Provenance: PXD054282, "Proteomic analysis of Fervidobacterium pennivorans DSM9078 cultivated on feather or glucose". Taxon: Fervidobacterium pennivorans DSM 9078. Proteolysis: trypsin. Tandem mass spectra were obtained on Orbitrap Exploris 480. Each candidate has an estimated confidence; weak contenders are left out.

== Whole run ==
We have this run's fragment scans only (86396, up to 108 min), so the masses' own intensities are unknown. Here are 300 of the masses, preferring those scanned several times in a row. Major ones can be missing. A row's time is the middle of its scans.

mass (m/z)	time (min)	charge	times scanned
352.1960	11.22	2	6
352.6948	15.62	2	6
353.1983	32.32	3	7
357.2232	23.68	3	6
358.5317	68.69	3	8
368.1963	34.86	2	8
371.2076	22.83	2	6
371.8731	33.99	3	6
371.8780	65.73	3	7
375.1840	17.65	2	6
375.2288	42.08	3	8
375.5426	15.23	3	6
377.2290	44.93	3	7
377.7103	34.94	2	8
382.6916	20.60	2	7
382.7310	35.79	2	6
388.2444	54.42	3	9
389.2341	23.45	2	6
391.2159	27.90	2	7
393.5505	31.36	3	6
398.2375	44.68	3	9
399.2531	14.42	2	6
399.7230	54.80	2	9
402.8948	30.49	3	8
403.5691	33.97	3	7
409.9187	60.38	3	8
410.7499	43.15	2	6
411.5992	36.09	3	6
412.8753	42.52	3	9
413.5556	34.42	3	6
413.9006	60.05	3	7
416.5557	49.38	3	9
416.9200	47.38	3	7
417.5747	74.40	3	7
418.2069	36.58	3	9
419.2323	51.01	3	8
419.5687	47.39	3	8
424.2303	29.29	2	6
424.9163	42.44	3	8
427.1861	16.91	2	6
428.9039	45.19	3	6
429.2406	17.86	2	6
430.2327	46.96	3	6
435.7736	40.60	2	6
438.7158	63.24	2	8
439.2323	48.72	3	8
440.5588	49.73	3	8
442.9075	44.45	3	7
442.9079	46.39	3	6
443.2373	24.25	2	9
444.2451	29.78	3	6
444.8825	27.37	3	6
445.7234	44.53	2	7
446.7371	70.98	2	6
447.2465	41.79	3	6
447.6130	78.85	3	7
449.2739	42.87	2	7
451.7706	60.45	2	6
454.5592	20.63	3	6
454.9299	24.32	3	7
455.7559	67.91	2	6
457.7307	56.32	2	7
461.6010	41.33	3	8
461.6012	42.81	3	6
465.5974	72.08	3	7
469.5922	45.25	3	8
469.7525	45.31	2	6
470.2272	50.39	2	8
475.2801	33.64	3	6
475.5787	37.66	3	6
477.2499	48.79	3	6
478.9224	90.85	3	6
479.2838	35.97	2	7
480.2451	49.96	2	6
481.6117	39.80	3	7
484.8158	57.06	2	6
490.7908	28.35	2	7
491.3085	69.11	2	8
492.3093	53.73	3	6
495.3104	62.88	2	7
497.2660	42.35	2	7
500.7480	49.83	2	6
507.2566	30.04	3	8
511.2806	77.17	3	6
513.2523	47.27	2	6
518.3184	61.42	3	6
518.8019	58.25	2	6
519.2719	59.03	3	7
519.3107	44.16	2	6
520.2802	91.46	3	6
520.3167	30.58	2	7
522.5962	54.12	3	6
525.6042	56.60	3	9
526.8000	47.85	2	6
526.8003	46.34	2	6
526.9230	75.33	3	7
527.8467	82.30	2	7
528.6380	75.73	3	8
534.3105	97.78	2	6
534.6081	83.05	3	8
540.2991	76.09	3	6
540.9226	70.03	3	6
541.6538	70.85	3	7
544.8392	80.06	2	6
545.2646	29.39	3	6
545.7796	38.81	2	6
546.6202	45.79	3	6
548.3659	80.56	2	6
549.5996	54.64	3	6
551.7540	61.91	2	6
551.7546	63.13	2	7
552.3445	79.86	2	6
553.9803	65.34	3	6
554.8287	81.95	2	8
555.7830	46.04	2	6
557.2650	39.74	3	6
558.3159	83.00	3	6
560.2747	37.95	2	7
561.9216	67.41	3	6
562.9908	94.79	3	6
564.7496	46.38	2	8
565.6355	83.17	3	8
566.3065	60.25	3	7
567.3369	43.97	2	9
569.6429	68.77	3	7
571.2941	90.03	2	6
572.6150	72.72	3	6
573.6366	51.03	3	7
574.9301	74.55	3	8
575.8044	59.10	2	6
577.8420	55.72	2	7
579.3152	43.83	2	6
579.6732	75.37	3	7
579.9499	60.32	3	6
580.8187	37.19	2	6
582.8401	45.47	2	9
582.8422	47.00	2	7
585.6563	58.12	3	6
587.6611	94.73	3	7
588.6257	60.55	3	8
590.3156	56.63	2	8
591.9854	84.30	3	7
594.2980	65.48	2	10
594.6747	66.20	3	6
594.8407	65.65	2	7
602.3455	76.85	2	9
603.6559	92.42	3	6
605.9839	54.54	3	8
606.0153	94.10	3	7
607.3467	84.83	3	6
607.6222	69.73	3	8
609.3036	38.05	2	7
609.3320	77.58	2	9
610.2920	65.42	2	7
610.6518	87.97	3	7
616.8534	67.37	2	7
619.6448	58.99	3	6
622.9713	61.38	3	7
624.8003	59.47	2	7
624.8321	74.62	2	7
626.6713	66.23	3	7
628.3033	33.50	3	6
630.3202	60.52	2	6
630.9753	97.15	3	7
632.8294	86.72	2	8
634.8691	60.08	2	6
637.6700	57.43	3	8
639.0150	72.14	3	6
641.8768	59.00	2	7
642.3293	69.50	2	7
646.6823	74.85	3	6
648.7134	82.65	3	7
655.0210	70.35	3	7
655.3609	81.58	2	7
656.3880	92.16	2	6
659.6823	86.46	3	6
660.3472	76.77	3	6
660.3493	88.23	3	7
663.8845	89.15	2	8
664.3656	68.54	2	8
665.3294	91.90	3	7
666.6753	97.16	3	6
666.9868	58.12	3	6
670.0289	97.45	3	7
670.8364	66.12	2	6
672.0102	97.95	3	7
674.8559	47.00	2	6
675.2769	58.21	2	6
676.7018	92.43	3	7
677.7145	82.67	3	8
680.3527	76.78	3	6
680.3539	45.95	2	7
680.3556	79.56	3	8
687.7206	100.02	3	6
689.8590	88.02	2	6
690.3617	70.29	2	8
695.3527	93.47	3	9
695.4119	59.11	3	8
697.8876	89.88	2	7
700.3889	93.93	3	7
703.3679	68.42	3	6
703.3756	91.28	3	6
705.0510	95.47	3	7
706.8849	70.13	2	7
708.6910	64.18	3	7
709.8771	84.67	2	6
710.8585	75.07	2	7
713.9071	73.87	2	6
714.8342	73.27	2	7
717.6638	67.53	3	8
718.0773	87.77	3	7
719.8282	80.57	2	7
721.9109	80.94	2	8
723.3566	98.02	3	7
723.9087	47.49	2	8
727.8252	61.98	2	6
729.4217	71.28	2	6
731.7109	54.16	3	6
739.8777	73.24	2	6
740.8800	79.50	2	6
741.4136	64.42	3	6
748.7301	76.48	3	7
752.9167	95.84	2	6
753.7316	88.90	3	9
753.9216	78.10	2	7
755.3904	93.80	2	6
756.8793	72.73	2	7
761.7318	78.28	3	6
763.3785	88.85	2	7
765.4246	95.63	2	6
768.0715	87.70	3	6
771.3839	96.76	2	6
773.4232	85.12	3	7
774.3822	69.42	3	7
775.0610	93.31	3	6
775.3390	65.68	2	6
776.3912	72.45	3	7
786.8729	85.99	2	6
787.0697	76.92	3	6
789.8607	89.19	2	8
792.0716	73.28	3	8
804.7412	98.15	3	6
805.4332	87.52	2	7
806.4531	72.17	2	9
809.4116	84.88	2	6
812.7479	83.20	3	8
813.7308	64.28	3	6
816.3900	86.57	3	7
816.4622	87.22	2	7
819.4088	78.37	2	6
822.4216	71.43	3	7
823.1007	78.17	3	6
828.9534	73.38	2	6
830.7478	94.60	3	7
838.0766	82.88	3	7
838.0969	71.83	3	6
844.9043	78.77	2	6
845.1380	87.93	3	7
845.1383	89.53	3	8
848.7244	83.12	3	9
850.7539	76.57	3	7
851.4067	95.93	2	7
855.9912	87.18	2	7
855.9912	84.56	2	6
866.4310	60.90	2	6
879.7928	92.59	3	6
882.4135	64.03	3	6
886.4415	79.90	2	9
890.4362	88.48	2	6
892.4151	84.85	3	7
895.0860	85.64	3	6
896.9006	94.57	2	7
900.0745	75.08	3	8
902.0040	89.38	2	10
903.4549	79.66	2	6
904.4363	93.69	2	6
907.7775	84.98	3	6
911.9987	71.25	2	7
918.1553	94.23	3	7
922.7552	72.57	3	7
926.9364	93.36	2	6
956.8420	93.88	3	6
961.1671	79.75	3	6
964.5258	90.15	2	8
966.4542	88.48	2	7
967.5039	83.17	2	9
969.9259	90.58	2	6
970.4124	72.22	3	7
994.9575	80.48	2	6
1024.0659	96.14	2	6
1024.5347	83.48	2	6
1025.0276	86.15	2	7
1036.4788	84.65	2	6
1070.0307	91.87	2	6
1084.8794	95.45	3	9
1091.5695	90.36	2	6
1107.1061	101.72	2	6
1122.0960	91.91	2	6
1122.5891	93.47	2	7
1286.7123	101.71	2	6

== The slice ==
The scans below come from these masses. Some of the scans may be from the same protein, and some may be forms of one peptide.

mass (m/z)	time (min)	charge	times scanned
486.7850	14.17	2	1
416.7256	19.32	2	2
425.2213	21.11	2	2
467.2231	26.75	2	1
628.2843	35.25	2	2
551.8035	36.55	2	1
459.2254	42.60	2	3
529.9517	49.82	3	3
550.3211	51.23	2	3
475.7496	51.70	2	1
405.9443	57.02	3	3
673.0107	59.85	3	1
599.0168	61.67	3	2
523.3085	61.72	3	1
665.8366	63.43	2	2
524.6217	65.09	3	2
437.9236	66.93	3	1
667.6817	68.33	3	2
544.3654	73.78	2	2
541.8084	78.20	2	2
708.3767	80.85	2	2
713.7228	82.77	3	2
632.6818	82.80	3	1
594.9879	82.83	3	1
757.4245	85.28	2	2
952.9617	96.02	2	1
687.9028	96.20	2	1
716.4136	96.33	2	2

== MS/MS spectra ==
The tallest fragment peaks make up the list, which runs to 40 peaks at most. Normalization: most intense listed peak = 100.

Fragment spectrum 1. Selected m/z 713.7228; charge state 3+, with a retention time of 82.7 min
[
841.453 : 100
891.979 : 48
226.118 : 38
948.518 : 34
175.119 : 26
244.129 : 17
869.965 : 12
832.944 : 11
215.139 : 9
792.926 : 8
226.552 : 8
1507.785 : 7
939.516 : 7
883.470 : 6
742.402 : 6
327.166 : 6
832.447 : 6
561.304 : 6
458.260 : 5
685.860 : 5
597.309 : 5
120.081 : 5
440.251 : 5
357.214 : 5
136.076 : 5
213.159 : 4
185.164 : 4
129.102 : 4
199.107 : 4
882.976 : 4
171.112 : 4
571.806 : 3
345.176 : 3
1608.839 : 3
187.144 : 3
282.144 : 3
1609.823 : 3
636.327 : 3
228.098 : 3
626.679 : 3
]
Peaks accounted for: 120.081: imm. F, 171.112: int. GI, 175.119: y1+, 185.164: int. VL-CO, 187.144: int. LT-CO, 199.107: int. TP, 213.159: int. VL, 215.139: int. LT, 226.118: b3-H2O+, 244.129: b3+, 357.214: b4+, 440.251: b5-H2O+, 458.260: b5+, 571.806: y9++, 597.309: y5+, 636.327: y10++, 685.860: y11++, 742.402: y12++, 792.926: y13++, 832.447: y14-H2O++, 832.944: y14-NH3++, 841.453: y14++, 882.976: y15-H2O++, 883.470: y15-NH3++, 891.979: y15++, 939.516: y16-H2O++, 948.518: y16++
Rank 1: GSVLTPTLVEIFREHGIDR
Assignment confidence: 99%
Lower-ranked matches: none close
From: DNA-directed RNA polymerase subunit beta (rpoB, H9UF09)

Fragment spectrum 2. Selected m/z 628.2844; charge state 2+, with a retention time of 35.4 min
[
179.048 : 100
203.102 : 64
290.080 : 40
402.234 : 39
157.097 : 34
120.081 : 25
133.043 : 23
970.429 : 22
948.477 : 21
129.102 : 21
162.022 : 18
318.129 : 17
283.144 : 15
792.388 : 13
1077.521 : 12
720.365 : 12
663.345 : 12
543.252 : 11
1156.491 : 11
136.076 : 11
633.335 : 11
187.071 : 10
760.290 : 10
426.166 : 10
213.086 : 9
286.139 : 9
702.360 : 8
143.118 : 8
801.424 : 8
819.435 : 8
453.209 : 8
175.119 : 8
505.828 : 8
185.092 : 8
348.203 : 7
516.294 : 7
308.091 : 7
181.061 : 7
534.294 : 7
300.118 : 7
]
Peaks accounted for: 129.102: a2+, 133.043: imm. C(cam), 157.097: b2+, 179.048: y1+, 187.071: int. GE, 286.139: b3+, 290.080: y2-H2O+, 308.091: y2+, 348.203: int. PLH, 453.209: int. HSVE, 633.335: b6+, 663.345: int. PLHSVE, 702.360: b7-H2O+, 720.365: b7+, 760.290: y6+, 801.424: b8-H2O+, 819.435: b8+, 948.477: b9+, 970.429: y8+, 1077.521: b10+, 1156.491: y10+
Rank 1: VGEPLHSVEEC(cam)
Assignment confidence: 99%
Lower-ranked matches: none close
From: DNA-directed RNA polymerase subunit beta (rpoB, H9UF09)

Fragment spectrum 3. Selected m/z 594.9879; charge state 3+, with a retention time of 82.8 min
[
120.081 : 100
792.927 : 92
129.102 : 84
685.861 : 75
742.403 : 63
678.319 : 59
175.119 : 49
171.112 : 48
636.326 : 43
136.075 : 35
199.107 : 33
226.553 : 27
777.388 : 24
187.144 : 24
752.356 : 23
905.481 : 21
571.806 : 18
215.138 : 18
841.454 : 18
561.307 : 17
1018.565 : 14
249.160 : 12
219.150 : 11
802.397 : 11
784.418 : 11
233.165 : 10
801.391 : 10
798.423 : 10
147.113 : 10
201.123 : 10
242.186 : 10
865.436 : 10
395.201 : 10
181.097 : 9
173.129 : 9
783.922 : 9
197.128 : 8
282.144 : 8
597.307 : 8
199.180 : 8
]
Relative to scan 1, the neutral mass is about 356.20 Da lighter. Shared peaks include scan 1's y1+, y5+, y9++, y10++, y11++, y12++, y13++ and y14++.
Peaks accounted for: 120.081: imm. F, 171.112: a2+, 175.119: y1+, 181.097: b2-H2O+, 187.144: int. TL-CO, 197.128: int. TL-H2O, 199.107: b2+, 215.138: int. TL, 282.144: b3-H2O+, 561.307: y14+++, 571.806: y9++, 597.307: y5+, 636.326: y10++, 685.861: y11++, 742.403: y12++, 783.922: y13-H2O++, 784.418: y13-NH3++, 792.927: y13++, 841.454: y14++
Rank 1: TPTLVEIFREHGIDR
Assignment confidence: 99%
Lower-ranked matches: none close
From: DNA-directed RNA polymerase subunit beta (rpoB, H9UF09)

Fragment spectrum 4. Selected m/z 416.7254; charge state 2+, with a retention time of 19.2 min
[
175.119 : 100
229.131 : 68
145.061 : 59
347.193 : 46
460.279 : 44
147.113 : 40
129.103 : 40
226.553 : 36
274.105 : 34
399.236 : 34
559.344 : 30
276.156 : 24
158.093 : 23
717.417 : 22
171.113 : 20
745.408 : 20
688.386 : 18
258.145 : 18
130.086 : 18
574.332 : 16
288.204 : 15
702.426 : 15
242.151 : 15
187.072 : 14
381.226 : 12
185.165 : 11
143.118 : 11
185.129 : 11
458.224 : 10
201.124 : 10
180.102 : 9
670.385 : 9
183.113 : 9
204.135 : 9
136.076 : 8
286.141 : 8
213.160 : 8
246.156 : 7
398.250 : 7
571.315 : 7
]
Peaks accounted for: 129.103: y1-H2O+, 130.086: y1-NH3+, 145.061: b2+, 147.113: y1+, 258.145: y2-H2O+, 274.105: b3+, 276.156: y2+, 286.141: int. GEV, 347.193: y3+, 460.279: y4+, 559.344: y5+, 670.385: y6-H2O+, 688.386: y6+, 745.408: y7+
Rank 1: SGEVLAEK
Assignment confidence: 99%
Lower-ranked matches: none close
From: DNA-directed RNA polymerase subunit beta (rpoB, H9UF09)

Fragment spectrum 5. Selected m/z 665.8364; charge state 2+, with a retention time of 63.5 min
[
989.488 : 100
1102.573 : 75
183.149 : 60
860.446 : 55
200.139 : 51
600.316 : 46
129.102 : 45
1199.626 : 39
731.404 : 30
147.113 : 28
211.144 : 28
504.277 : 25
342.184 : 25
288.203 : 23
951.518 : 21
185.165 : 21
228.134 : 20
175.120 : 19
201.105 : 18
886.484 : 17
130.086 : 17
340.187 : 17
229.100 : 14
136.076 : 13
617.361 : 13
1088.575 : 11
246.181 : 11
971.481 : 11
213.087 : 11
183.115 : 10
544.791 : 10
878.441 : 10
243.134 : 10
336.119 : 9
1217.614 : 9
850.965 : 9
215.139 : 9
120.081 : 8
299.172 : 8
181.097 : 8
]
Peaks accounted for: 175.120: y1+, 183.149: int. PL-CO, 200.139: int. NI-CO, 201.105: a2+, 211.144: int. PL, 215.139: int. LE-CO, 228.134: int. NI, 229.100: b2+, 243.134: int. LE, 288.203: y2+, 340.187: int. PLE, 342.184: b3+, 504.277: y4+, 600.316: y10++, 617.361: y5+, 731.404: y6+, 860.446: y7+, 971.481: y8-H2O+, 989.488: y8+, 1102.573: y9+, 1199.626: y10+
Rank 1: MPLEENISELR
Assignment confidence: 99%
Lower-ranked matches: none close
From: DNA-directed RNA polymerase subunit beta (rpoB, H9UF09)

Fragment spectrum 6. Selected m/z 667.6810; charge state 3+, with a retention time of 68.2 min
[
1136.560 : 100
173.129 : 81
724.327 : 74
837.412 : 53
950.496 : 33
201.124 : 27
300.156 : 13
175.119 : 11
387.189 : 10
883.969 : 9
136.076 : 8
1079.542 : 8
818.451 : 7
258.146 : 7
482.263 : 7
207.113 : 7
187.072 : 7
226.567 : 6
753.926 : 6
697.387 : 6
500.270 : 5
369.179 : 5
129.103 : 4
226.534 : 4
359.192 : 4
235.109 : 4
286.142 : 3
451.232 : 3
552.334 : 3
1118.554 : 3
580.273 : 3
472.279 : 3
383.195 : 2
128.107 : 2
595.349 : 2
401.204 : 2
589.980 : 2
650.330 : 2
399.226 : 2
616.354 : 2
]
Peaks accounted for: 136.076: imm. Y, 175.119: y1+, 207.113: a2+, 235.109: b2+, 697.387: y11++, 753.926: y12++, 818.451: y13++, 883.969: y14++
Rank 1: AYMEIYKELRPGEVFR
Assignment confidence: 90%
Lower-ranked matches: none close
From: DNA-directed RNA polymerase subunit beta (rpoB, H9UF09)

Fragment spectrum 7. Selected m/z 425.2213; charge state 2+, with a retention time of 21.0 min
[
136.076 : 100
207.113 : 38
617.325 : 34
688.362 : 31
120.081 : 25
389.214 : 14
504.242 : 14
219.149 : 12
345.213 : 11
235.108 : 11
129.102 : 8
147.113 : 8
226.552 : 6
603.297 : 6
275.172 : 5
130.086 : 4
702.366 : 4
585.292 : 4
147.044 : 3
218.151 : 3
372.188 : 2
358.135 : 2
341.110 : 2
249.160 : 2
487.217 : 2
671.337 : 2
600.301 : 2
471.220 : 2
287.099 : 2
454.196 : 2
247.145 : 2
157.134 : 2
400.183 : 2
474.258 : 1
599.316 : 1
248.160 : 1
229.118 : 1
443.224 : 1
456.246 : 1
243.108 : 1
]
Peaks accounted for: 120.081: imm. F, 129.102: y1-H2O+, 130.086: y1-NH3+, 147.113: y1+, 219.149: a2+, 229.118: y4-NH3++, 247.145: b2+, 248.160: y2+, 345.213: y3+, 456.246: y4-H2O+, 474.258: y4+, 487.217: b4-H2O+, 585.292: y5-H2O+, 603.297: y5+, 702.366: y6+
Rank 1: FVEEPTK
Assignment confidence: 99%
Lower-ranked matches: none close
From: DNA-directed RNA polymerase subunit beta (rpoB, H9UF09)

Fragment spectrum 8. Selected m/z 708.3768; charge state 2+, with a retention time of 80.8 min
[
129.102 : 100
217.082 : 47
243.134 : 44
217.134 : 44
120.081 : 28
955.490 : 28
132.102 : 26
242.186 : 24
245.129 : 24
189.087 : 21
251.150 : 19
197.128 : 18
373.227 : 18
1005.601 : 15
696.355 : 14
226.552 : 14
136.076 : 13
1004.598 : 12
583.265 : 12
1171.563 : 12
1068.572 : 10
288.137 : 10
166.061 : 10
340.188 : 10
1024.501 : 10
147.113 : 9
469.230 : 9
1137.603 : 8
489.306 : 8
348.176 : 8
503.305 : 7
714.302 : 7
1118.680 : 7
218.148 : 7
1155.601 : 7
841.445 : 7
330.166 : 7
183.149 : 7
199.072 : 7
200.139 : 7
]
Peaks accounted for: 132.102: y1+, 242.186: b2+, 243.134: y2-H2O+, 330.166: y3-H2O+, 340.188: int. PLE, 348.176: y3+, 373.227: b3+, 469.230: int. PLEE, 696.355: int. PLEENI, 841.445: b7+, 955.490: b8+, 1068.572: b9+, 1137.603: b10-H2O+, 1155.601: b10+
Rank 1: LKMPLEENISEL
Assignment confidence: 99%
Lower-ranked matches: none close
From: DNA-directed RNA polymerase subunit beta (rpoB, H9UF09)

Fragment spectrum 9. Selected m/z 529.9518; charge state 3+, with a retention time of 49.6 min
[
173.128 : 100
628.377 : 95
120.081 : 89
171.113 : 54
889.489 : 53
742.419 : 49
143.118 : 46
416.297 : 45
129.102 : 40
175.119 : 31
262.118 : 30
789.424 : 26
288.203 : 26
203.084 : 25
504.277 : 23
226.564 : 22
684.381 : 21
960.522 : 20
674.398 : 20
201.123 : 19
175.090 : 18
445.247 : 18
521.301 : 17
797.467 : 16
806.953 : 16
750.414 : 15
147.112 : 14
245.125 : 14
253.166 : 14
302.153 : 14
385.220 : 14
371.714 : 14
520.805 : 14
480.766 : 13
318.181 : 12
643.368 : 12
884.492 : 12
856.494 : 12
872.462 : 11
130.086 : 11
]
Compared with scan 5, this peptide measures about 257.18 Da heavier. Shared peaks include that scan's y1+, y2+ and y4+.
Peaks accounted for: 175.119: y1+, 288.203: y2+, 504.277: y4+
Rank 1: LKM(ox)PLEENISELR
Assignment confidence: 90%
Lower-ranked matches: none close
From: DNA-directed RNA polymerase subunit beta (rpoB, H9UF09)

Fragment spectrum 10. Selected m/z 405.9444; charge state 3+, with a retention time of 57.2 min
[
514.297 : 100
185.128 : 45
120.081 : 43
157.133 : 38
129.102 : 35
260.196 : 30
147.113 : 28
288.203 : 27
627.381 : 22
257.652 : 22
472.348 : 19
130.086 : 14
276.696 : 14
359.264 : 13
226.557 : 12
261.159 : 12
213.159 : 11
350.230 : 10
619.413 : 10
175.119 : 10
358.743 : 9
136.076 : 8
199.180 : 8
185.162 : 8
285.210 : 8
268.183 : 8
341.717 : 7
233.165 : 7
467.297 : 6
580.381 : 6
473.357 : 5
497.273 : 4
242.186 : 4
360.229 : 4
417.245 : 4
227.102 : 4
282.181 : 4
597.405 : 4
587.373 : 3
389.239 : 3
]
Peaks accounted for: 120.081: imm. F, 129.102: b2++, 130.086: y1-NH3+, 147.113: y1+, 242.186: y2-H2O+, 260.196: y2+, 359.264: y3+, 360.229: int. FLV, 467.297: b4-NH3+, 472.348: y4+, 580.381: b5-NH3+, 597.405: b5+, 619.413: y5+
Rank 1: KKLNLFLVLK
Assignment confidence: 99%
Lower-ranked matches: none close
From: DNA-directed RNA polymerase subunit beta (rpoB, H9UF09)

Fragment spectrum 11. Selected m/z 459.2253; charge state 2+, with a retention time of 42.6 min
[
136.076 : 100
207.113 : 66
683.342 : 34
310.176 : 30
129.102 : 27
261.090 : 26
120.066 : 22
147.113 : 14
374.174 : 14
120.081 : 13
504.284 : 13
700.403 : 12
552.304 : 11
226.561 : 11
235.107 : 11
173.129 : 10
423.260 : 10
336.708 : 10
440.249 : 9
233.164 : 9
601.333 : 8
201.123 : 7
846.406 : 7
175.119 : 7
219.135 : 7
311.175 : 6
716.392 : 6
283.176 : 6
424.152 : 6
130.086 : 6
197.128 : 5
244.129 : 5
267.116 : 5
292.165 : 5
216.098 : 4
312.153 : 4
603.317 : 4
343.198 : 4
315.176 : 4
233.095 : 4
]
Peaks accounted for: 129.102: y1-H2O+, 130.086: y1-NH3+, 136.076: imm. Y, 147.113: y1+, 207.113: a2+, 233.095: int. ME-CO, 235.107: b2+, 261.090: int. ME, 292.165: y2-H2O+, 310.176: y2+, 374.174: int. MEI, 423.260: y3+, 424.152: int. YME, 552.304: y4+, 683.342: y5+, 846.406: y6+
Rank 1: AYMEIYK
Assignment confidence: 99%
Lower-ranked matches: none close
From: DNA-directed RNA polymerase subunit beta (rpoB, H9UF09)

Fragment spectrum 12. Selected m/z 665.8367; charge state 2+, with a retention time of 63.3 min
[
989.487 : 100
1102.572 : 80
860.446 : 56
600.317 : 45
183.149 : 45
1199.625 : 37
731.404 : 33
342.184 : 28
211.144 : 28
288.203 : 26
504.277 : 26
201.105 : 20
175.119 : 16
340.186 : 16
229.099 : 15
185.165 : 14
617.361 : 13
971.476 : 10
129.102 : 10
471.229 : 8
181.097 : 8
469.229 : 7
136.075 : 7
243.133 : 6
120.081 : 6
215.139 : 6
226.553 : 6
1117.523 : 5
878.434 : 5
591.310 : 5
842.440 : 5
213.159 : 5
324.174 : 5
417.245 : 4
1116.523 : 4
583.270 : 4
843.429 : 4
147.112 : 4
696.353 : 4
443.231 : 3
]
Same precursor as scan 5 and at about the same time. Recurring here: that scan's y4+, y5+, y6+, y7+, y8+, y9+, y10+ and y10++.
Peaks accounted for: 175.119: y1+, 183.149: int. PL-CO, 201.105: a2+, 211.144: int. PL, 215.139: int. LE-CO, 229.099: b2+, 243.133: int. LE, 288.203: y2+, 324.174: b3-H2O+, 340.186: int. PLE, 342.184: b3+, 417.245: y3+, 443.231: a4+, 469.229: int. PLEE, 471.229: b4+, 504.277: y4+, 583.270: int. PLEEN, 591.310: y10-H2O++, 600.317: y10++, 617.361: y5+, 696.353: int. PLEENI, 731.404: y6+, 842.440: y7-H2O+, 860.446: y7+, 971.476: y8-H2O+, 989.487: y8+, 1102.572: y9+, 1199.625: y10+
Rank 1: MPLEENISELR
Assignment confidence: 99%
Lower-ranked matches: none close
From: DNA-directed RNA polymerase subunit beta (rpoB, H9UF09)

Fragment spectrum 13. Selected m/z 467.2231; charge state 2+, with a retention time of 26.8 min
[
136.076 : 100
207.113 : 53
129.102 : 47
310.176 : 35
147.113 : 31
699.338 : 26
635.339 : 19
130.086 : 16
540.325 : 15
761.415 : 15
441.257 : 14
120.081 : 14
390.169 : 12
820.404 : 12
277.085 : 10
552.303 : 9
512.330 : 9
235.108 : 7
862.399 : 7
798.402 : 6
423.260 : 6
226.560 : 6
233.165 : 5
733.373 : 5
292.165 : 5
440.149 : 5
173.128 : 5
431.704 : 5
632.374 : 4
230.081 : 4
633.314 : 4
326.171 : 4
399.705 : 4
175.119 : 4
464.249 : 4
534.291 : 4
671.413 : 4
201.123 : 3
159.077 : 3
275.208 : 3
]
Against scan 11, the neutral mass is about 16.00 Da heavier. Shared peaks include scan 11's b2+, y1+, y2+, y3+ and y4+. Moved by the same mass: that scan's y5+ to 699.338, y6+ to 862.399.
Peaks accounted for: 129.102: y1-H2O+, 130.086: y1-NH3+, 136.076: imm. Y, 147.113: y1+, 207.113: a2+, 235.108: b2+, 277.085: int. M(ox)E, 292.165: y2-H2O+, 310.176: y2+, 390.169: int. M(ox)EI, 399.705: y6-CH4SO++, 423.260: y3+, 431.704: y6++, 440.149: int. YM(ox)E, 534.291: y4-H2O+, 552.303: y4+, 635.339: y5-CH4SO+, 699.338: y5+, 798.402: y6-CH4SO+, 862.399: y6+
Rank 1: AYM(ox)EIYK
Assignment confidence: 99%
Lower-ranked matches: none close
From: DNA-directed RNA polymerase subunit beta (rpoB, H9UF09)

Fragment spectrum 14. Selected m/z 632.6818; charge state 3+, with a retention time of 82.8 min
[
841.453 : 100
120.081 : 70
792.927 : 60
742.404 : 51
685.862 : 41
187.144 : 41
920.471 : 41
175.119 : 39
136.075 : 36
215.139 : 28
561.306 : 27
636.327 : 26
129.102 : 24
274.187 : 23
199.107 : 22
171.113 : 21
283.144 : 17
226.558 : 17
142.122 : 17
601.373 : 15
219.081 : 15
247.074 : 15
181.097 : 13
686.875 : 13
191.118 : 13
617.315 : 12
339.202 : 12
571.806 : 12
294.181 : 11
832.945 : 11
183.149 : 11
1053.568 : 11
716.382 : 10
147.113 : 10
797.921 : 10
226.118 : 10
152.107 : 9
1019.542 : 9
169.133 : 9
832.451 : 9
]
Compared with scan 3, this peptide measures about 113.08 Da heavier. Shared peaks include scan 3's y1+, y9++, y10++, y11++, y12++, y13++, y14++ and y14+++.
Peaks accounted for: 120.081: imm. F, 171.113: int. GI, 175.119: y1+, 181.097: int. TP-H2O, 187.144: a2+, 199.107: int. TP, 215.139: b2+, 294.181: b3-H2O+, 561.306: y14+++, 571.806: y9++, 636.327: y10++, 685.862: y11++, 742.404: y12++, 792.927: y13++, 832.451: y14-H2O++, 832.945: y14-NH3++, 841.453: y14++
Rank 1: LTPTLVEIFREHGIDR
Assignment confidence: 90%
Lower-ranked matches: none close
From: DNA-directed RNA polymerase subunit beta (rpoB, H9UF09)

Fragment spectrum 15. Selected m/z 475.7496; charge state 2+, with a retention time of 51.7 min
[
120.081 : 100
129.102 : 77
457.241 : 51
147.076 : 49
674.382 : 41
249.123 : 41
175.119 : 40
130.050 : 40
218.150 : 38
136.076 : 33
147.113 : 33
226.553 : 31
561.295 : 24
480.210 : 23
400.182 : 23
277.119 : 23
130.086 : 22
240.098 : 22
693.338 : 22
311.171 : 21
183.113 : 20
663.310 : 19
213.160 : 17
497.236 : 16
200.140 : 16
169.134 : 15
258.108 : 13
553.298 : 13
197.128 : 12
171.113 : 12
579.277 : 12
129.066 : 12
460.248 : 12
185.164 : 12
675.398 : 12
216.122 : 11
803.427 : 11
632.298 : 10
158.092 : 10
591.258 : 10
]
Peaks accounted for: 120.081: imm. F, 158.092: y1-NH3+, 175.119: y1+, 249.123: a2+, 277.119: b2+, 460.248: y4+, 561.295: y5+, 674.382: y6+, 803.427: y7+
Rank 1: FELTEVGR
Assignment confidence: 99%
Lower-ranked matches: none close
From: DNA-directed RNA polymerase subunit beta (rpoB, H9UF09)

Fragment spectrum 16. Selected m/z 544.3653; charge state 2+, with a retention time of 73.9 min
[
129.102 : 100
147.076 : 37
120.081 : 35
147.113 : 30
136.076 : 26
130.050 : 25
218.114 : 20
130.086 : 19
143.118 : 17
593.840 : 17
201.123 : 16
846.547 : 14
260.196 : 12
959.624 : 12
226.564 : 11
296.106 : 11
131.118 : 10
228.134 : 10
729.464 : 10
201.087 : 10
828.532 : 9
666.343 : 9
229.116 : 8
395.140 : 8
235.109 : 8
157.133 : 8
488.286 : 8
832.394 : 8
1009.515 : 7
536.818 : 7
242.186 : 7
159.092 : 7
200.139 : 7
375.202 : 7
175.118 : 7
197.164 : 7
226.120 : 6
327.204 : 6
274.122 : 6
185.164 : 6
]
Peaks accounted for: 120.081: imm. F, 129.102: y1-H2O+, 130.086: y1-NH3+, 147.113: y1+, 242.186: b2+, 260.196: y2+, 375.202: int. NLF, 488.286: int. LNLF, 729.464: b6+, 828.532: b7+, 846.547: y7+, 959.624: y8+
Rank 1: KLNLFLVLK
Assignment confidence: 99%
Lower-ranked matches: none close
From: DNA-directed RNA polymerase subunit beta (rpoB, H9UF09)

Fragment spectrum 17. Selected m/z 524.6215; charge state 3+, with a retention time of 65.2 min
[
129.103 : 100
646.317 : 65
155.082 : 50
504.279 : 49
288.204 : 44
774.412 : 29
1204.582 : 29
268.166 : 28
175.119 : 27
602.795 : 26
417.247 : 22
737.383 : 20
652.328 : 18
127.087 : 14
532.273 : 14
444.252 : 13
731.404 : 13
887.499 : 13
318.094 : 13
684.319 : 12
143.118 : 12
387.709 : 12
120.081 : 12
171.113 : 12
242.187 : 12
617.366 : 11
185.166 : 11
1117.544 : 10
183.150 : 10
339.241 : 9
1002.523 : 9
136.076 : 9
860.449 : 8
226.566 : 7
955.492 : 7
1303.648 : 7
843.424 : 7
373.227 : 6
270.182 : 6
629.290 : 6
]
Against scan 9, this peptide measures about 15.99 Da lighter. Shared peaks include scan 9's y1+, y2+ and y4+.
Peaks accounted for: 175.119: y1+, 242.187: b2+, 288.204: y2+, 373.227: b3+, 417.247: y3+, 504.279: y4+, 617.366: y5+, 731.404: y6+, 843.424: y7-NH3+, 860.449: y7+, 955.492: b8+
Rank 1: LKMPLEENISELR
Assignment confidence: 99%
Lower-ranked matches: none close
From: DNA-directed RNA polymerase subunit beta (rpoB, H9UF09)

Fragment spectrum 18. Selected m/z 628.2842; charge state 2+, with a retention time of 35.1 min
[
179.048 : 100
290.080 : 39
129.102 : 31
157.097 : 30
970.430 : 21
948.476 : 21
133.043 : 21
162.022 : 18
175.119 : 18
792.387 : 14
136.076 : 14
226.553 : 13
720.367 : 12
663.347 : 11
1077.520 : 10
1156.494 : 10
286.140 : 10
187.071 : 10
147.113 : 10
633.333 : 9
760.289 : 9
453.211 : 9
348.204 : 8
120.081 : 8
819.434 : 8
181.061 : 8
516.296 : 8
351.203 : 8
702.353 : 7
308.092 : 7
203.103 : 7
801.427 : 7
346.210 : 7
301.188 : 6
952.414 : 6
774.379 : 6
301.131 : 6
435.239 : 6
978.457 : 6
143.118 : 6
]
Same precursor as scan 2 and at about the same time. Shared peaks include that scan's b8+, b9+, b10+, y1+, y2+, y6+, y8+ and y10+.
Peaks accounted for: 129.102: a2+, 133.043: imm. C(cam), 157.097: b2+, 179.048: y1+, 187.071: int. GE, 286.140: b3+, 290.080: y2-H2O+, 308.092: y2+, 348.204: int. PLH, 453.211: int. HSVE, 633.333: b6+, 663.347: int. PLHSVE, 702.353: b7-H2O+, 720.367: b7+, 760.289: y6+, 801.427: b8-H2O+, 819.434: b8+, 948.476: b9+, 952.414: y8-H2O+, 970.430: y8+, 1077.520: b10+, 1156.494: y10+
Rank 1: VGEPLHSVEEC(cam)
Assignment confidence: 99%
Lower-ranked matches: none close
From: DNA-directed RNA polymerase subunit beta (rpoB, H9UF09)

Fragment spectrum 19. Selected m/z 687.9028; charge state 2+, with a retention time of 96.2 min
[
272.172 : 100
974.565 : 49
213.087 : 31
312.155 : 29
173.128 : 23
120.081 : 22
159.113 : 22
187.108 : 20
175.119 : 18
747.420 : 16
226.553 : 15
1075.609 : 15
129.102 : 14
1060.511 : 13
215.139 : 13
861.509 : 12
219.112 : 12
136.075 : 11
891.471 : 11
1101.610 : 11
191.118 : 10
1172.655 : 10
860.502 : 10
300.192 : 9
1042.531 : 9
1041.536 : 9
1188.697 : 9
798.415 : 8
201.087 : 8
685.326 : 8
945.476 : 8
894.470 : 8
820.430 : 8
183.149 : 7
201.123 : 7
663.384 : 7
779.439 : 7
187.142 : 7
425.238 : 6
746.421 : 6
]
Peaks accounted for: 120.081: imm. F, 159.113: a2+, 175.119: y1+, 187.108: b2+, 300.192: b3+, 663.384: y5+, 974.565: y8+, 1075.609: y9+, 1188.697: y10+
Rank 1: SVLTPTLVEIFR
Assignment confidence: 90%
Lower-ranked matches: none close
From: DNA-directed RNA polymerase subunit beta (rpoB, H9UF09)

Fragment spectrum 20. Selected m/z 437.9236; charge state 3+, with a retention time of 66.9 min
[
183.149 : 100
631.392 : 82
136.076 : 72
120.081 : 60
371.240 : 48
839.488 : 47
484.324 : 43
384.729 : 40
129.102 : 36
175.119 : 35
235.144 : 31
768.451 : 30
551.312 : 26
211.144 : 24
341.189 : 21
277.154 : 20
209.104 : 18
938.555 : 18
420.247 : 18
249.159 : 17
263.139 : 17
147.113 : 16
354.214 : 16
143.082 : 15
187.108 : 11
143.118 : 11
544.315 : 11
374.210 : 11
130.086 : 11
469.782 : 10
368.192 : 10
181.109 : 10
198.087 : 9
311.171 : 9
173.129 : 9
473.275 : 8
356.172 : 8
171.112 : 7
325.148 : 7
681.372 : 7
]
Peaks accounted for: 120.081: imm. F, 136.076: imm. Y, 143.118: int. VA-CO, 171.112: int. VA, 175.119: y1+, 181.109: int. AH-CO, 183.149: a2+, 209.104: int. AH, 211.144: b2+, 235.144: int. YV-CO, 249.159: int. IY-CO, 263.139: int. YV, 277.154: int. IY, 341.189: b6++, 354.214: y3-NH3+, 356.172: int. AHF, 371.240: y3+, 374.210: b3+, 384.729: y6++, 420.247: y7++, 469.782: y8++, 473.275: b4+, 484.324: y4+, 544.315: b5+, 551.312: y9++, 631.392: y5+, 681.372: b6+, 768.451: y6+, 839.488: y7+, 938.555: y8+
Rank 1: PIYVAHFLPVR
Assignment confidence: 99%
Lower-ranked matches: none close
From: DNA-directed RNA polymerase subunit beta (rpoB, H9UF09)

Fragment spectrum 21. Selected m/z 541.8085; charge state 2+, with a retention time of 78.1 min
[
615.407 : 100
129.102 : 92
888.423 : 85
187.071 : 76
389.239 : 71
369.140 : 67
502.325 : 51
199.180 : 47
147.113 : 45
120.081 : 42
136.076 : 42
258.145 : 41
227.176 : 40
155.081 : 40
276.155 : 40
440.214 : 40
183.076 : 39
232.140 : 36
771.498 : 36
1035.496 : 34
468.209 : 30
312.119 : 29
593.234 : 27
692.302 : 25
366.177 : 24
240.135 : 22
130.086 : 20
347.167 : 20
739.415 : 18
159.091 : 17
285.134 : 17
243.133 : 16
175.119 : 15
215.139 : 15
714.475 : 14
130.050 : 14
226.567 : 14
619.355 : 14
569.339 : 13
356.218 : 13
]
Peaks accounted for: 129.102: y1-H2O+, 130.086: y1-NH3+, 147.113: y1+, 155.081: a2+, 183.076: b2+, 187.071: int. EG, 199.180: int. II-CO, 215.139: int. LE-CO, 227.176: int. II, 243.133: int. LE, 258.145: y2-H2O+, 276.155: y2+, 312.119: b3+, 356.218: int. ILE, 369.140: b4+, 389.239: y3+, 440.214: a5+, 468.209: b5+, 502.325: y4+, 615.407: y5+, 714.475: y6+, 771.498: y7+
Rank 1: (pyro)-QAEGVIILEK
Assignment confidence: 99%
Lower-ranked matches: none close
From: DNA-directed RNA polymerase subunit beta (rpoB, H9UF09)

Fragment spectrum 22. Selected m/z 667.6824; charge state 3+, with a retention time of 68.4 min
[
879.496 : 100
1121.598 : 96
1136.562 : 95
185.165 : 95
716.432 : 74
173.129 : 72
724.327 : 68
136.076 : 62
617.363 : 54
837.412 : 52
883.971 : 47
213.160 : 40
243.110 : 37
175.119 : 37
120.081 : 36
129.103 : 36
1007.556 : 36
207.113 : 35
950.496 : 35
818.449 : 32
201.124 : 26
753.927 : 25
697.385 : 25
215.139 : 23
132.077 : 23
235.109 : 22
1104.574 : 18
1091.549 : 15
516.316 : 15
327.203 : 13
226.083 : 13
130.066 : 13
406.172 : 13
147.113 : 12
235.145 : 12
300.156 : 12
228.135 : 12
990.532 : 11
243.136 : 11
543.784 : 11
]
The same precursor as scan 6 and at about the same time. The peaks in common include that scan's b2+, y1+, y11++, y12++, y13++ and y14++.
Peaks accounted for: 120.081: imm. F, 136.076: imm. Y, 175.119: y1+, 207.113: a2+, 235.109: b2+, 697.385: y11++, 753.927: y12++, 818.449: y13++, 883.971: y14++
Rank 1: AYMEIYKELRPGEVFR
Assignment confidence: 90%
Lower-ranked matches: none close
From: DNA-directed RNA polymerase subunit beta (rpoB, H9UF09)
Likely interfering peptide: VINQYVTEVLR (2+, m/z 667.38): 213.160: b2+, 327.203: b3+, 516.316: y4+, 617.363: y5+, 716.432: y6+, 879.496: y7+, 1007.556: y8+, 1121.598: y9+

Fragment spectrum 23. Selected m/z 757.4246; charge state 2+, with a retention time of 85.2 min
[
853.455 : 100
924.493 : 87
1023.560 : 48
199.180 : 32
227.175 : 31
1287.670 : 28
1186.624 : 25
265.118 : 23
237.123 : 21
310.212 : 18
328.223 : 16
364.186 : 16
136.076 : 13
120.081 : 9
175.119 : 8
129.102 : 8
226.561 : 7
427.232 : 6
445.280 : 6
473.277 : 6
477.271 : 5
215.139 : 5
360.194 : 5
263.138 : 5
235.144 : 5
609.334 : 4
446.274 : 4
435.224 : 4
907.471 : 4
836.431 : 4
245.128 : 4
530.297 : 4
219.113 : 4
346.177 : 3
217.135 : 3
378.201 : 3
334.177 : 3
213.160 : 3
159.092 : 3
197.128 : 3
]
Peaks accounted for: 120.081: imm. F, 136.076: imm. Y, 175.119: y1+, 197.128: int. LT-H2O, 199.180: a2+, 215.139: int. LT, 217.135: int. PF-CO, 227.175: b2+, 235.144: int. YV-CO, 237.123: int. TY-CO, 245.128: int. PF, 263.138: int. YV, 265.118: int. TY, 310.212: b3-H2O+, 328.223: b3+, 334.177: int. YVA, 346.177: int. TYV-H2O, 360.194: int. LTY-H2O, 364.186: int. TYV, 378.201: int. LTY, 427.232: y7++, 435.224: int. TYVA, 446.274: y4+, 473.277: b4-H2O+, 477.271: int. LTYV, 609.334: y5+, 836.431: y7-NH3+, 853.455: y7+, 907.471: y8-NH3+, 924.493: y8+, 1023.560: y9+, 1186.624: y10+, 1287.670: y11+
Rank 1: LLTYVAPFYATVR
Assignment confidence: 99%
Lower-ranked matches: none close
From: DNA-directed RNA polymerase subunit beta (rpoB, H9UF09)

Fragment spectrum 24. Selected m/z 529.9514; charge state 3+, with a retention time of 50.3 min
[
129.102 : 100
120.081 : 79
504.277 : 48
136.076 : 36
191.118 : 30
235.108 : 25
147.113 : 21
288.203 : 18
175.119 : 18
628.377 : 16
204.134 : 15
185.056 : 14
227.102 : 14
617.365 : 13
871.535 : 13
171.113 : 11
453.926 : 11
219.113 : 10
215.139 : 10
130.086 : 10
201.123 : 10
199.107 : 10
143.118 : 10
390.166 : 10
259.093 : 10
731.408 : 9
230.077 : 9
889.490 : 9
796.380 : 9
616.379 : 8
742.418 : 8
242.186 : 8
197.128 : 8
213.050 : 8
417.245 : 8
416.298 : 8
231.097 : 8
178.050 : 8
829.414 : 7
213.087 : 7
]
The same precursor as scan 9. The peaks in common include that scan's y1+, y2+ and y4+.
Peaks accounted for: 175.119: y1+, 242.186: b2+, 288.203: y2+, 417.245: y3+, 504.277: y4+, 617.365: y5+, 731.408: y6+
Rank 1: LKM(ox)PLEENISELR
Assignment confidence: 99%
Lower-ranked matches: none close
From: DNA-directed RNA polymerase subunit beta (rpoB, H9UF09)

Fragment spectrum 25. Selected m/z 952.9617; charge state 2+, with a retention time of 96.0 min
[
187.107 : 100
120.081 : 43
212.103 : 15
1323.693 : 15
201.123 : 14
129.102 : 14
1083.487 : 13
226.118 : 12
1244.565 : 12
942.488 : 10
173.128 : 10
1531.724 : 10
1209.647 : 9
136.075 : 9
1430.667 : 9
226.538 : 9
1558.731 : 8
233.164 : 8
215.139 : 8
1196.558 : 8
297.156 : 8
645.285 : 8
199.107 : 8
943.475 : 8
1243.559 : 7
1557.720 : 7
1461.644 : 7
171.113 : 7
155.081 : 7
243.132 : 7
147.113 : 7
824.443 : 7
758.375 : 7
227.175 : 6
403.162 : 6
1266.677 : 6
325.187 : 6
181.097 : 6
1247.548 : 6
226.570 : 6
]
Peaks accounted for: 120.081: imm. F, 129.102: y1-H2O+, 136.075: imm. Y, 147.113: y1+, 173.128: a2+, 201.123: b2+, 1083.487: y9+, 1196.558: y10+, 1557.720: y13+, 1558.731: y13+ 13C
Rank 1: SLFPTYIDVEDDYSLK
Assignment confidence: 85%
Lower-ranked matches: none close
From: DNA-directed RNA polymerase subunit beta (rpoB, H9UF09)

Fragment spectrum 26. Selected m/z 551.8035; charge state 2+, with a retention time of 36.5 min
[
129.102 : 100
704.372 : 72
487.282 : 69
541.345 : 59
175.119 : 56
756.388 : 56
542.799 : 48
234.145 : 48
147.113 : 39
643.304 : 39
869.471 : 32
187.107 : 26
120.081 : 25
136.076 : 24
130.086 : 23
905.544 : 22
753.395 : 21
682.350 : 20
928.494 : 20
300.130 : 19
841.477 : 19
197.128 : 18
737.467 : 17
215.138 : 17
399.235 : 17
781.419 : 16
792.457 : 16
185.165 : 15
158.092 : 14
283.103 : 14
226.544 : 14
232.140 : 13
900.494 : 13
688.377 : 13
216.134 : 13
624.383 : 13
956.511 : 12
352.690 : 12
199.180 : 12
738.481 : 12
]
Peaks accounted for: 120.081: imm. F, 158.092: y1-NH3+, 175.119: y1+, 215.138: a2+, 352.690: y6++, 399.235: b3+, 487.282: y8++, 542.799: parent-H2O++, 682.350: b6+, 704.372: y6+, 781.419: b7+, 900.494: a8+, 928.494: b8+
Rank 1: ELRPGEVFR
Assignment confidence: 99%
Lower-ranked matches: none close
From: DNA-directed RNA polymerase subunit beta (rpoB, H9UF09)

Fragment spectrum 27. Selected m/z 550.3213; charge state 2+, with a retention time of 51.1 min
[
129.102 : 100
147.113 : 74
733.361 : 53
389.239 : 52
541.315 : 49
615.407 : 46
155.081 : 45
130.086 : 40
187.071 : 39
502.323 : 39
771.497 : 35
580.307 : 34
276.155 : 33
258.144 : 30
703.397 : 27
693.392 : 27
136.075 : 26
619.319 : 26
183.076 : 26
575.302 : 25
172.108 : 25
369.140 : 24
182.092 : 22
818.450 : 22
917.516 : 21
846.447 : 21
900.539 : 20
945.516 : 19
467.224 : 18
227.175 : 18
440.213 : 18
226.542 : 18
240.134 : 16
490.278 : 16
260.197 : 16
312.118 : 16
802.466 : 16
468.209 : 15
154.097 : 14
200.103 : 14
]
Relative to scan 21, the neutral mass is about 17.03 Da heavier. Shared peaks include that scan's y1+, y2+, y3+, y4+, y5+ and y7+. Shifted by that mass: scan 21's b2+ to 200.103.
Peaks accounted for: 129.102: y1-H2O+, 130.086: y1-NH3+, 147.113: y1+, 172.108: a2+, 182.092: b2-H2O+, 183.076: b2-NH3+, 187.071: int. EG, 200.103: b2+, 227.175: int. II, 258.144: y2-H2O+, 276.155: y2+, 312.118: b3-NH3+, 369.140: b4-NH3+, 389.239: y3+, 467.224: b5-H2O+, 468.209: b5-NH3+, 502.323: y4+, 541.315: parent-H2O++, 580.307: b6-H2O+, 615.407: y5+, 693.392: b7-H2O+, 771.497: y7+, 900.539: y8+
Rank 1: QAEGVIILEK
Assignment confidence: 99%
Lower-ranked matches: none close
From: DNA-directed RNA polymerase subunit beta (rpoB, H9UF09)
Likely interfering peptide: RSFVENIVKGEELK (3+, m/z 549.97): 260.197: y2+, 490.278: b4+, 575.302: y5+, 619.319: b5+, 703.397: y6+, 733.361: b6+, 802.466: y7+, 846.447: b7+, 945.516: b8+

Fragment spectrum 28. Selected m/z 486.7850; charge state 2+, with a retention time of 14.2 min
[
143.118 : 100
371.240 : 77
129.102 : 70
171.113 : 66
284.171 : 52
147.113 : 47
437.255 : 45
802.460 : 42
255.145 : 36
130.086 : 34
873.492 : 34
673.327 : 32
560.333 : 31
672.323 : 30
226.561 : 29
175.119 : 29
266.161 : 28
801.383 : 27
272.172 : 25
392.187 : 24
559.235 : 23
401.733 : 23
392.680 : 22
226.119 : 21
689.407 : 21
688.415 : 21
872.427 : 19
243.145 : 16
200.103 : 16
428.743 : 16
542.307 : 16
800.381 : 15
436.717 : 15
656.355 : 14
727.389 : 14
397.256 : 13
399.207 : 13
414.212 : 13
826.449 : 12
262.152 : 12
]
Peaks accounted for: 129.102: y1-H2O+, 130.086: y1-NH3+, 143.118: a2+, 147.113: y1+, 171.113: b2+, 243.145: int. NK, 266.161: y2-H2O+, 284.171: y2+, 397.256: y3+, 401.733: y6++, 414.212: int. YIH, 428.743: y7-NH3++, 437.255: y7++, 542.307: y4-H2O+, 688.415: y5+, 689.407: b6+, 802.460: y6+, 826.449: b7+, 873.492: y7+
Rank 1: VANKYIHK
Assignment confidence: 99%
Lower-ranked matches: none close
From: DNA-directed RNA polymerase subunit beta (rpoB, H9UF09)

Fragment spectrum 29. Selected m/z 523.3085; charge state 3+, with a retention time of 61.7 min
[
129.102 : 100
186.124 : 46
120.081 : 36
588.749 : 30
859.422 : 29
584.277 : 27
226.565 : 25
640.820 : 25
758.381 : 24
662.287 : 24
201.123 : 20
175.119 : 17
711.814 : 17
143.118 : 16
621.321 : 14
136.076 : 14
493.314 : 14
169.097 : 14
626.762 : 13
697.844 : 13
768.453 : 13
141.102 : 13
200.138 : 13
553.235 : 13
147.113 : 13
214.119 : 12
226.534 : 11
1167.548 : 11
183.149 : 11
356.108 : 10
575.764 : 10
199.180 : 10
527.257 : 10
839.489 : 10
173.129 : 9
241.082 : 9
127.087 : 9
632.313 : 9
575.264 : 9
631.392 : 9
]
Compared with scan 20, this peptide measures about 256.15 Da heavier. The peaks in common include scan 20's y1+, y5+, y6+ and y7+.
Peaks accounted for: 120.081: b3-H2O++, 136.076: imm. Y, 169.097: b4-NH3++, 175.119: y1+, 186.124: y3++, 631.392: y5+, 768.453: y6+, 839.489: y7+
Rank 1: GAKPIYVAHFLPVR
Assignment confidence: 80%
Lower-ranked matches: none close
From: DNA-directed RNA polymerase subunit beta (rpoB, H9UF09), if the peptide is right

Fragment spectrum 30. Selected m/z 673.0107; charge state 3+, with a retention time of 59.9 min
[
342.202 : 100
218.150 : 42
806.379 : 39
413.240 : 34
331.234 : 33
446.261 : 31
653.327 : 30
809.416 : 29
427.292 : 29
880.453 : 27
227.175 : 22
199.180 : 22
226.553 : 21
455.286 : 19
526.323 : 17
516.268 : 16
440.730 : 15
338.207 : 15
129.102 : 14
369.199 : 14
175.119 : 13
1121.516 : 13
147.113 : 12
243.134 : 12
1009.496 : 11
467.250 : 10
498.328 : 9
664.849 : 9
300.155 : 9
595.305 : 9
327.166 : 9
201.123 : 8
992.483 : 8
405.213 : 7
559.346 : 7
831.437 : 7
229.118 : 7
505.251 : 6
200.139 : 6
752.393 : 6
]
Peaks accounted for: 175.119: y1+
Rank 1: AYM(ox)EIYKELRPGEVFR
Assignment confidence: 60%
Lower-ranked matches: none close
From: DNA-directed RNA polymerase subunit beta (rpoB, H9UF09), if the peptide is right

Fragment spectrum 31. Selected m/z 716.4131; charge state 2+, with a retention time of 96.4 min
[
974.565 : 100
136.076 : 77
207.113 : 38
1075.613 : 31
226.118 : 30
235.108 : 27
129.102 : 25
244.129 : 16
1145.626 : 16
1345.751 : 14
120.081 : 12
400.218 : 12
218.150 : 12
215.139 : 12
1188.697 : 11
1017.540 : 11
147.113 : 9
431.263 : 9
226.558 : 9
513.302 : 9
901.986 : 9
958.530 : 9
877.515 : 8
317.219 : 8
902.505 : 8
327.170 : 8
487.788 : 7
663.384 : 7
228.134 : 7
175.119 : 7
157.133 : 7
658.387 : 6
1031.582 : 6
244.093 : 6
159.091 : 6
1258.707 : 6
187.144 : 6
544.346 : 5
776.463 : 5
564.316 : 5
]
Compared with scan 19, the neutral mass is about 57.02 Da heavier. Recurring here: that scan's y1+, y5+, y8+, y9+ and y10+. Shifted by that mass: scan 19's b2+ to 244.129 (b3+ here).
Peaks accounted for: 120.081: imm. F, 175.119: y1+, 226.118: b3-H2O+, 244.129: b3+, 487.788: y8++, 564.316: y4+, 663.384: y5+, 776.463: y6+, 877.515: y7+, 974.565: y8+, 1075.613: y9+, 1188.697: y10+
Rank 1: GSVLTPTLVEIFR
Assignment confidence: 99%
Lower-ranked matches: none close
From: DNA-directed RNA polymerase subunit beta (rpoB, H9UF09)
Likely interfering peptide: YALDQTISIKDMIQQAIAK (3+, m/z 717.39): 147.113: y1+, 218.150: y2+, 235.108: b2+, 658.387: y6+, 1017.540: y9+, 1145.626: y10+, 1345.751: y12+

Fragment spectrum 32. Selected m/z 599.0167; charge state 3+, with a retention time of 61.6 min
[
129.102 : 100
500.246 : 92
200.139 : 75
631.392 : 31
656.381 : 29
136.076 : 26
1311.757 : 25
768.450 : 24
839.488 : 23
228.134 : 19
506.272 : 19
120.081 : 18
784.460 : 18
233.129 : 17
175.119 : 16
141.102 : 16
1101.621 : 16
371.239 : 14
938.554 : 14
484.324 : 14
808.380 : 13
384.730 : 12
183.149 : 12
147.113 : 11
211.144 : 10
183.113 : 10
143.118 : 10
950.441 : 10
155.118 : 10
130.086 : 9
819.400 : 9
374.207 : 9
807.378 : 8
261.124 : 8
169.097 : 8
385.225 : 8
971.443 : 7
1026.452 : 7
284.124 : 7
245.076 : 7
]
Relative to scan 20, the neutral mass is about 483.28 Da heavier. Shared peaks include that scan's y1+, y3+, y4+, y5+, y6+, y6++, y7+ and y8+.
Peaks accounted for: 120.081: imm. F, 136.076: imm. Y, 175.119: y1+, 183.149: int. PI-CO, 200.139: a2+, 211.144: int. PI, 228.134: b2+, 371.239: y3+, 374.207: int. PIY, 384.730: y6++, 484.324: y4+, 631.392: y5+, 656.381: y11++, 768.450: y6+, 784.460: y14++, 839.488: y7+, 938.554: y8+, 1101.621: y9+, 1311.757: y11+
Rank 1: NIGAKPIYVAHFLPVR
Assignment confidence: 99%
Lower-ranked matches: none close
From: DNA-directed RNA polymerase subunit beta (rpoB, H9UF09)

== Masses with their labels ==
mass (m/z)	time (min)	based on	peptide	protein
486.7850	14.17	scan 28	VANKYIHK	rpoB
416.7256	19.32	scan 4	SGEVLAEK	rpoB
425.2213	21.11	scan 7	FVEEPTK	rpoB
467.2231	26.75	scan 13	AYM(ox)EIYK	rpoB
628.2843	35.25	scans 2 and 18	VGEPLHSVEEC(cam)	rpoB
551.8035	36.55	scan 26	ELRPGEVFR	rpoB
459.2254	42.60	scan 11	AYMEIYK	rpoB
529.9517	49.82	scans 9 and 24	LKM(ox)PLEENISELR	rpoB
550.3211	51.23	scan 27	QAEGVIILEK	rpoB
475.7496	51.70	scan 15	FELTEVGR	rpoB
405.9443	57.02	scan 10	KKLNLFLVLK	rpoB
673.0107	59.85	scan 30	AYM(ox)EIYKELRPGEVFR (uncertain)	rpoB, if the peptide is right
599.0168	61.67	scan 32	NIGAKPIYVAHFLPVR	rpoB
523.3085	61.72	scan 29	GAKPIYVAHFLPVR (uncertain)	rpoB, if the peptide is right
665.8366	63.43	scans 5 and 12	MPLEENISELR	rpoB
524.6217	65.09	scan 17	LKMPLEENISELR	rpoB
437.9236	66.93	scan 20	PIYVAHFLPVR	rpoB
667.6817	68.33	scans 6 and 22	AYMEIYKELRPGEVFR	rpoB
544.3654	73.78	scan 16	KLNLFLVLK	rpoB
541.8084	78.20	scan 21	(pyro)-QAEGVIILEK	rpoB
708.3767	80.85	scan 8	LKMPLEENISEL	rpoB
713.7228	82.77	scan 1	GSVLTPTLVEIFREHGIDR	rpoB
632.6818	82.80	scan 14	LTPTLVEIFREHGIDR	rpoB
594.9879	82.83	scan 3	TPTLVEIFREHGIDR	rpoB
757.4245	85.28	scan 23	LLTYVAPFYATVR	rpoB
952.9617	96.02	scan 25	SLFPTYIDVEDDYSLK	rpoB
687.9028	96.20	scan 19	SVLTPTLVEIFR	rpoB
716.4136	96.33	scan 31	GSVLTPTLVEIFR	rpoB

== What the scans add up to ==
- Scans 1, 2, 3, 4, 5, 6, 7, 8, 9, 10, 11, 12, 13, 14, 15, 16, 17, 18, 19, 20, 21, 22, 23, 24, 25, 26, 27, 28, 31 and 32: 23 peptides of DNA-directed RNA polymerase subunit beta (rpoB, H9UF09). These scans cover residues 74-84, 88-100, 149-171, 194-203, 215-240, 245-271, 274-281, 290-318 and 336-343 of its 1182 residues. Scans 29 and 30 may belong here too.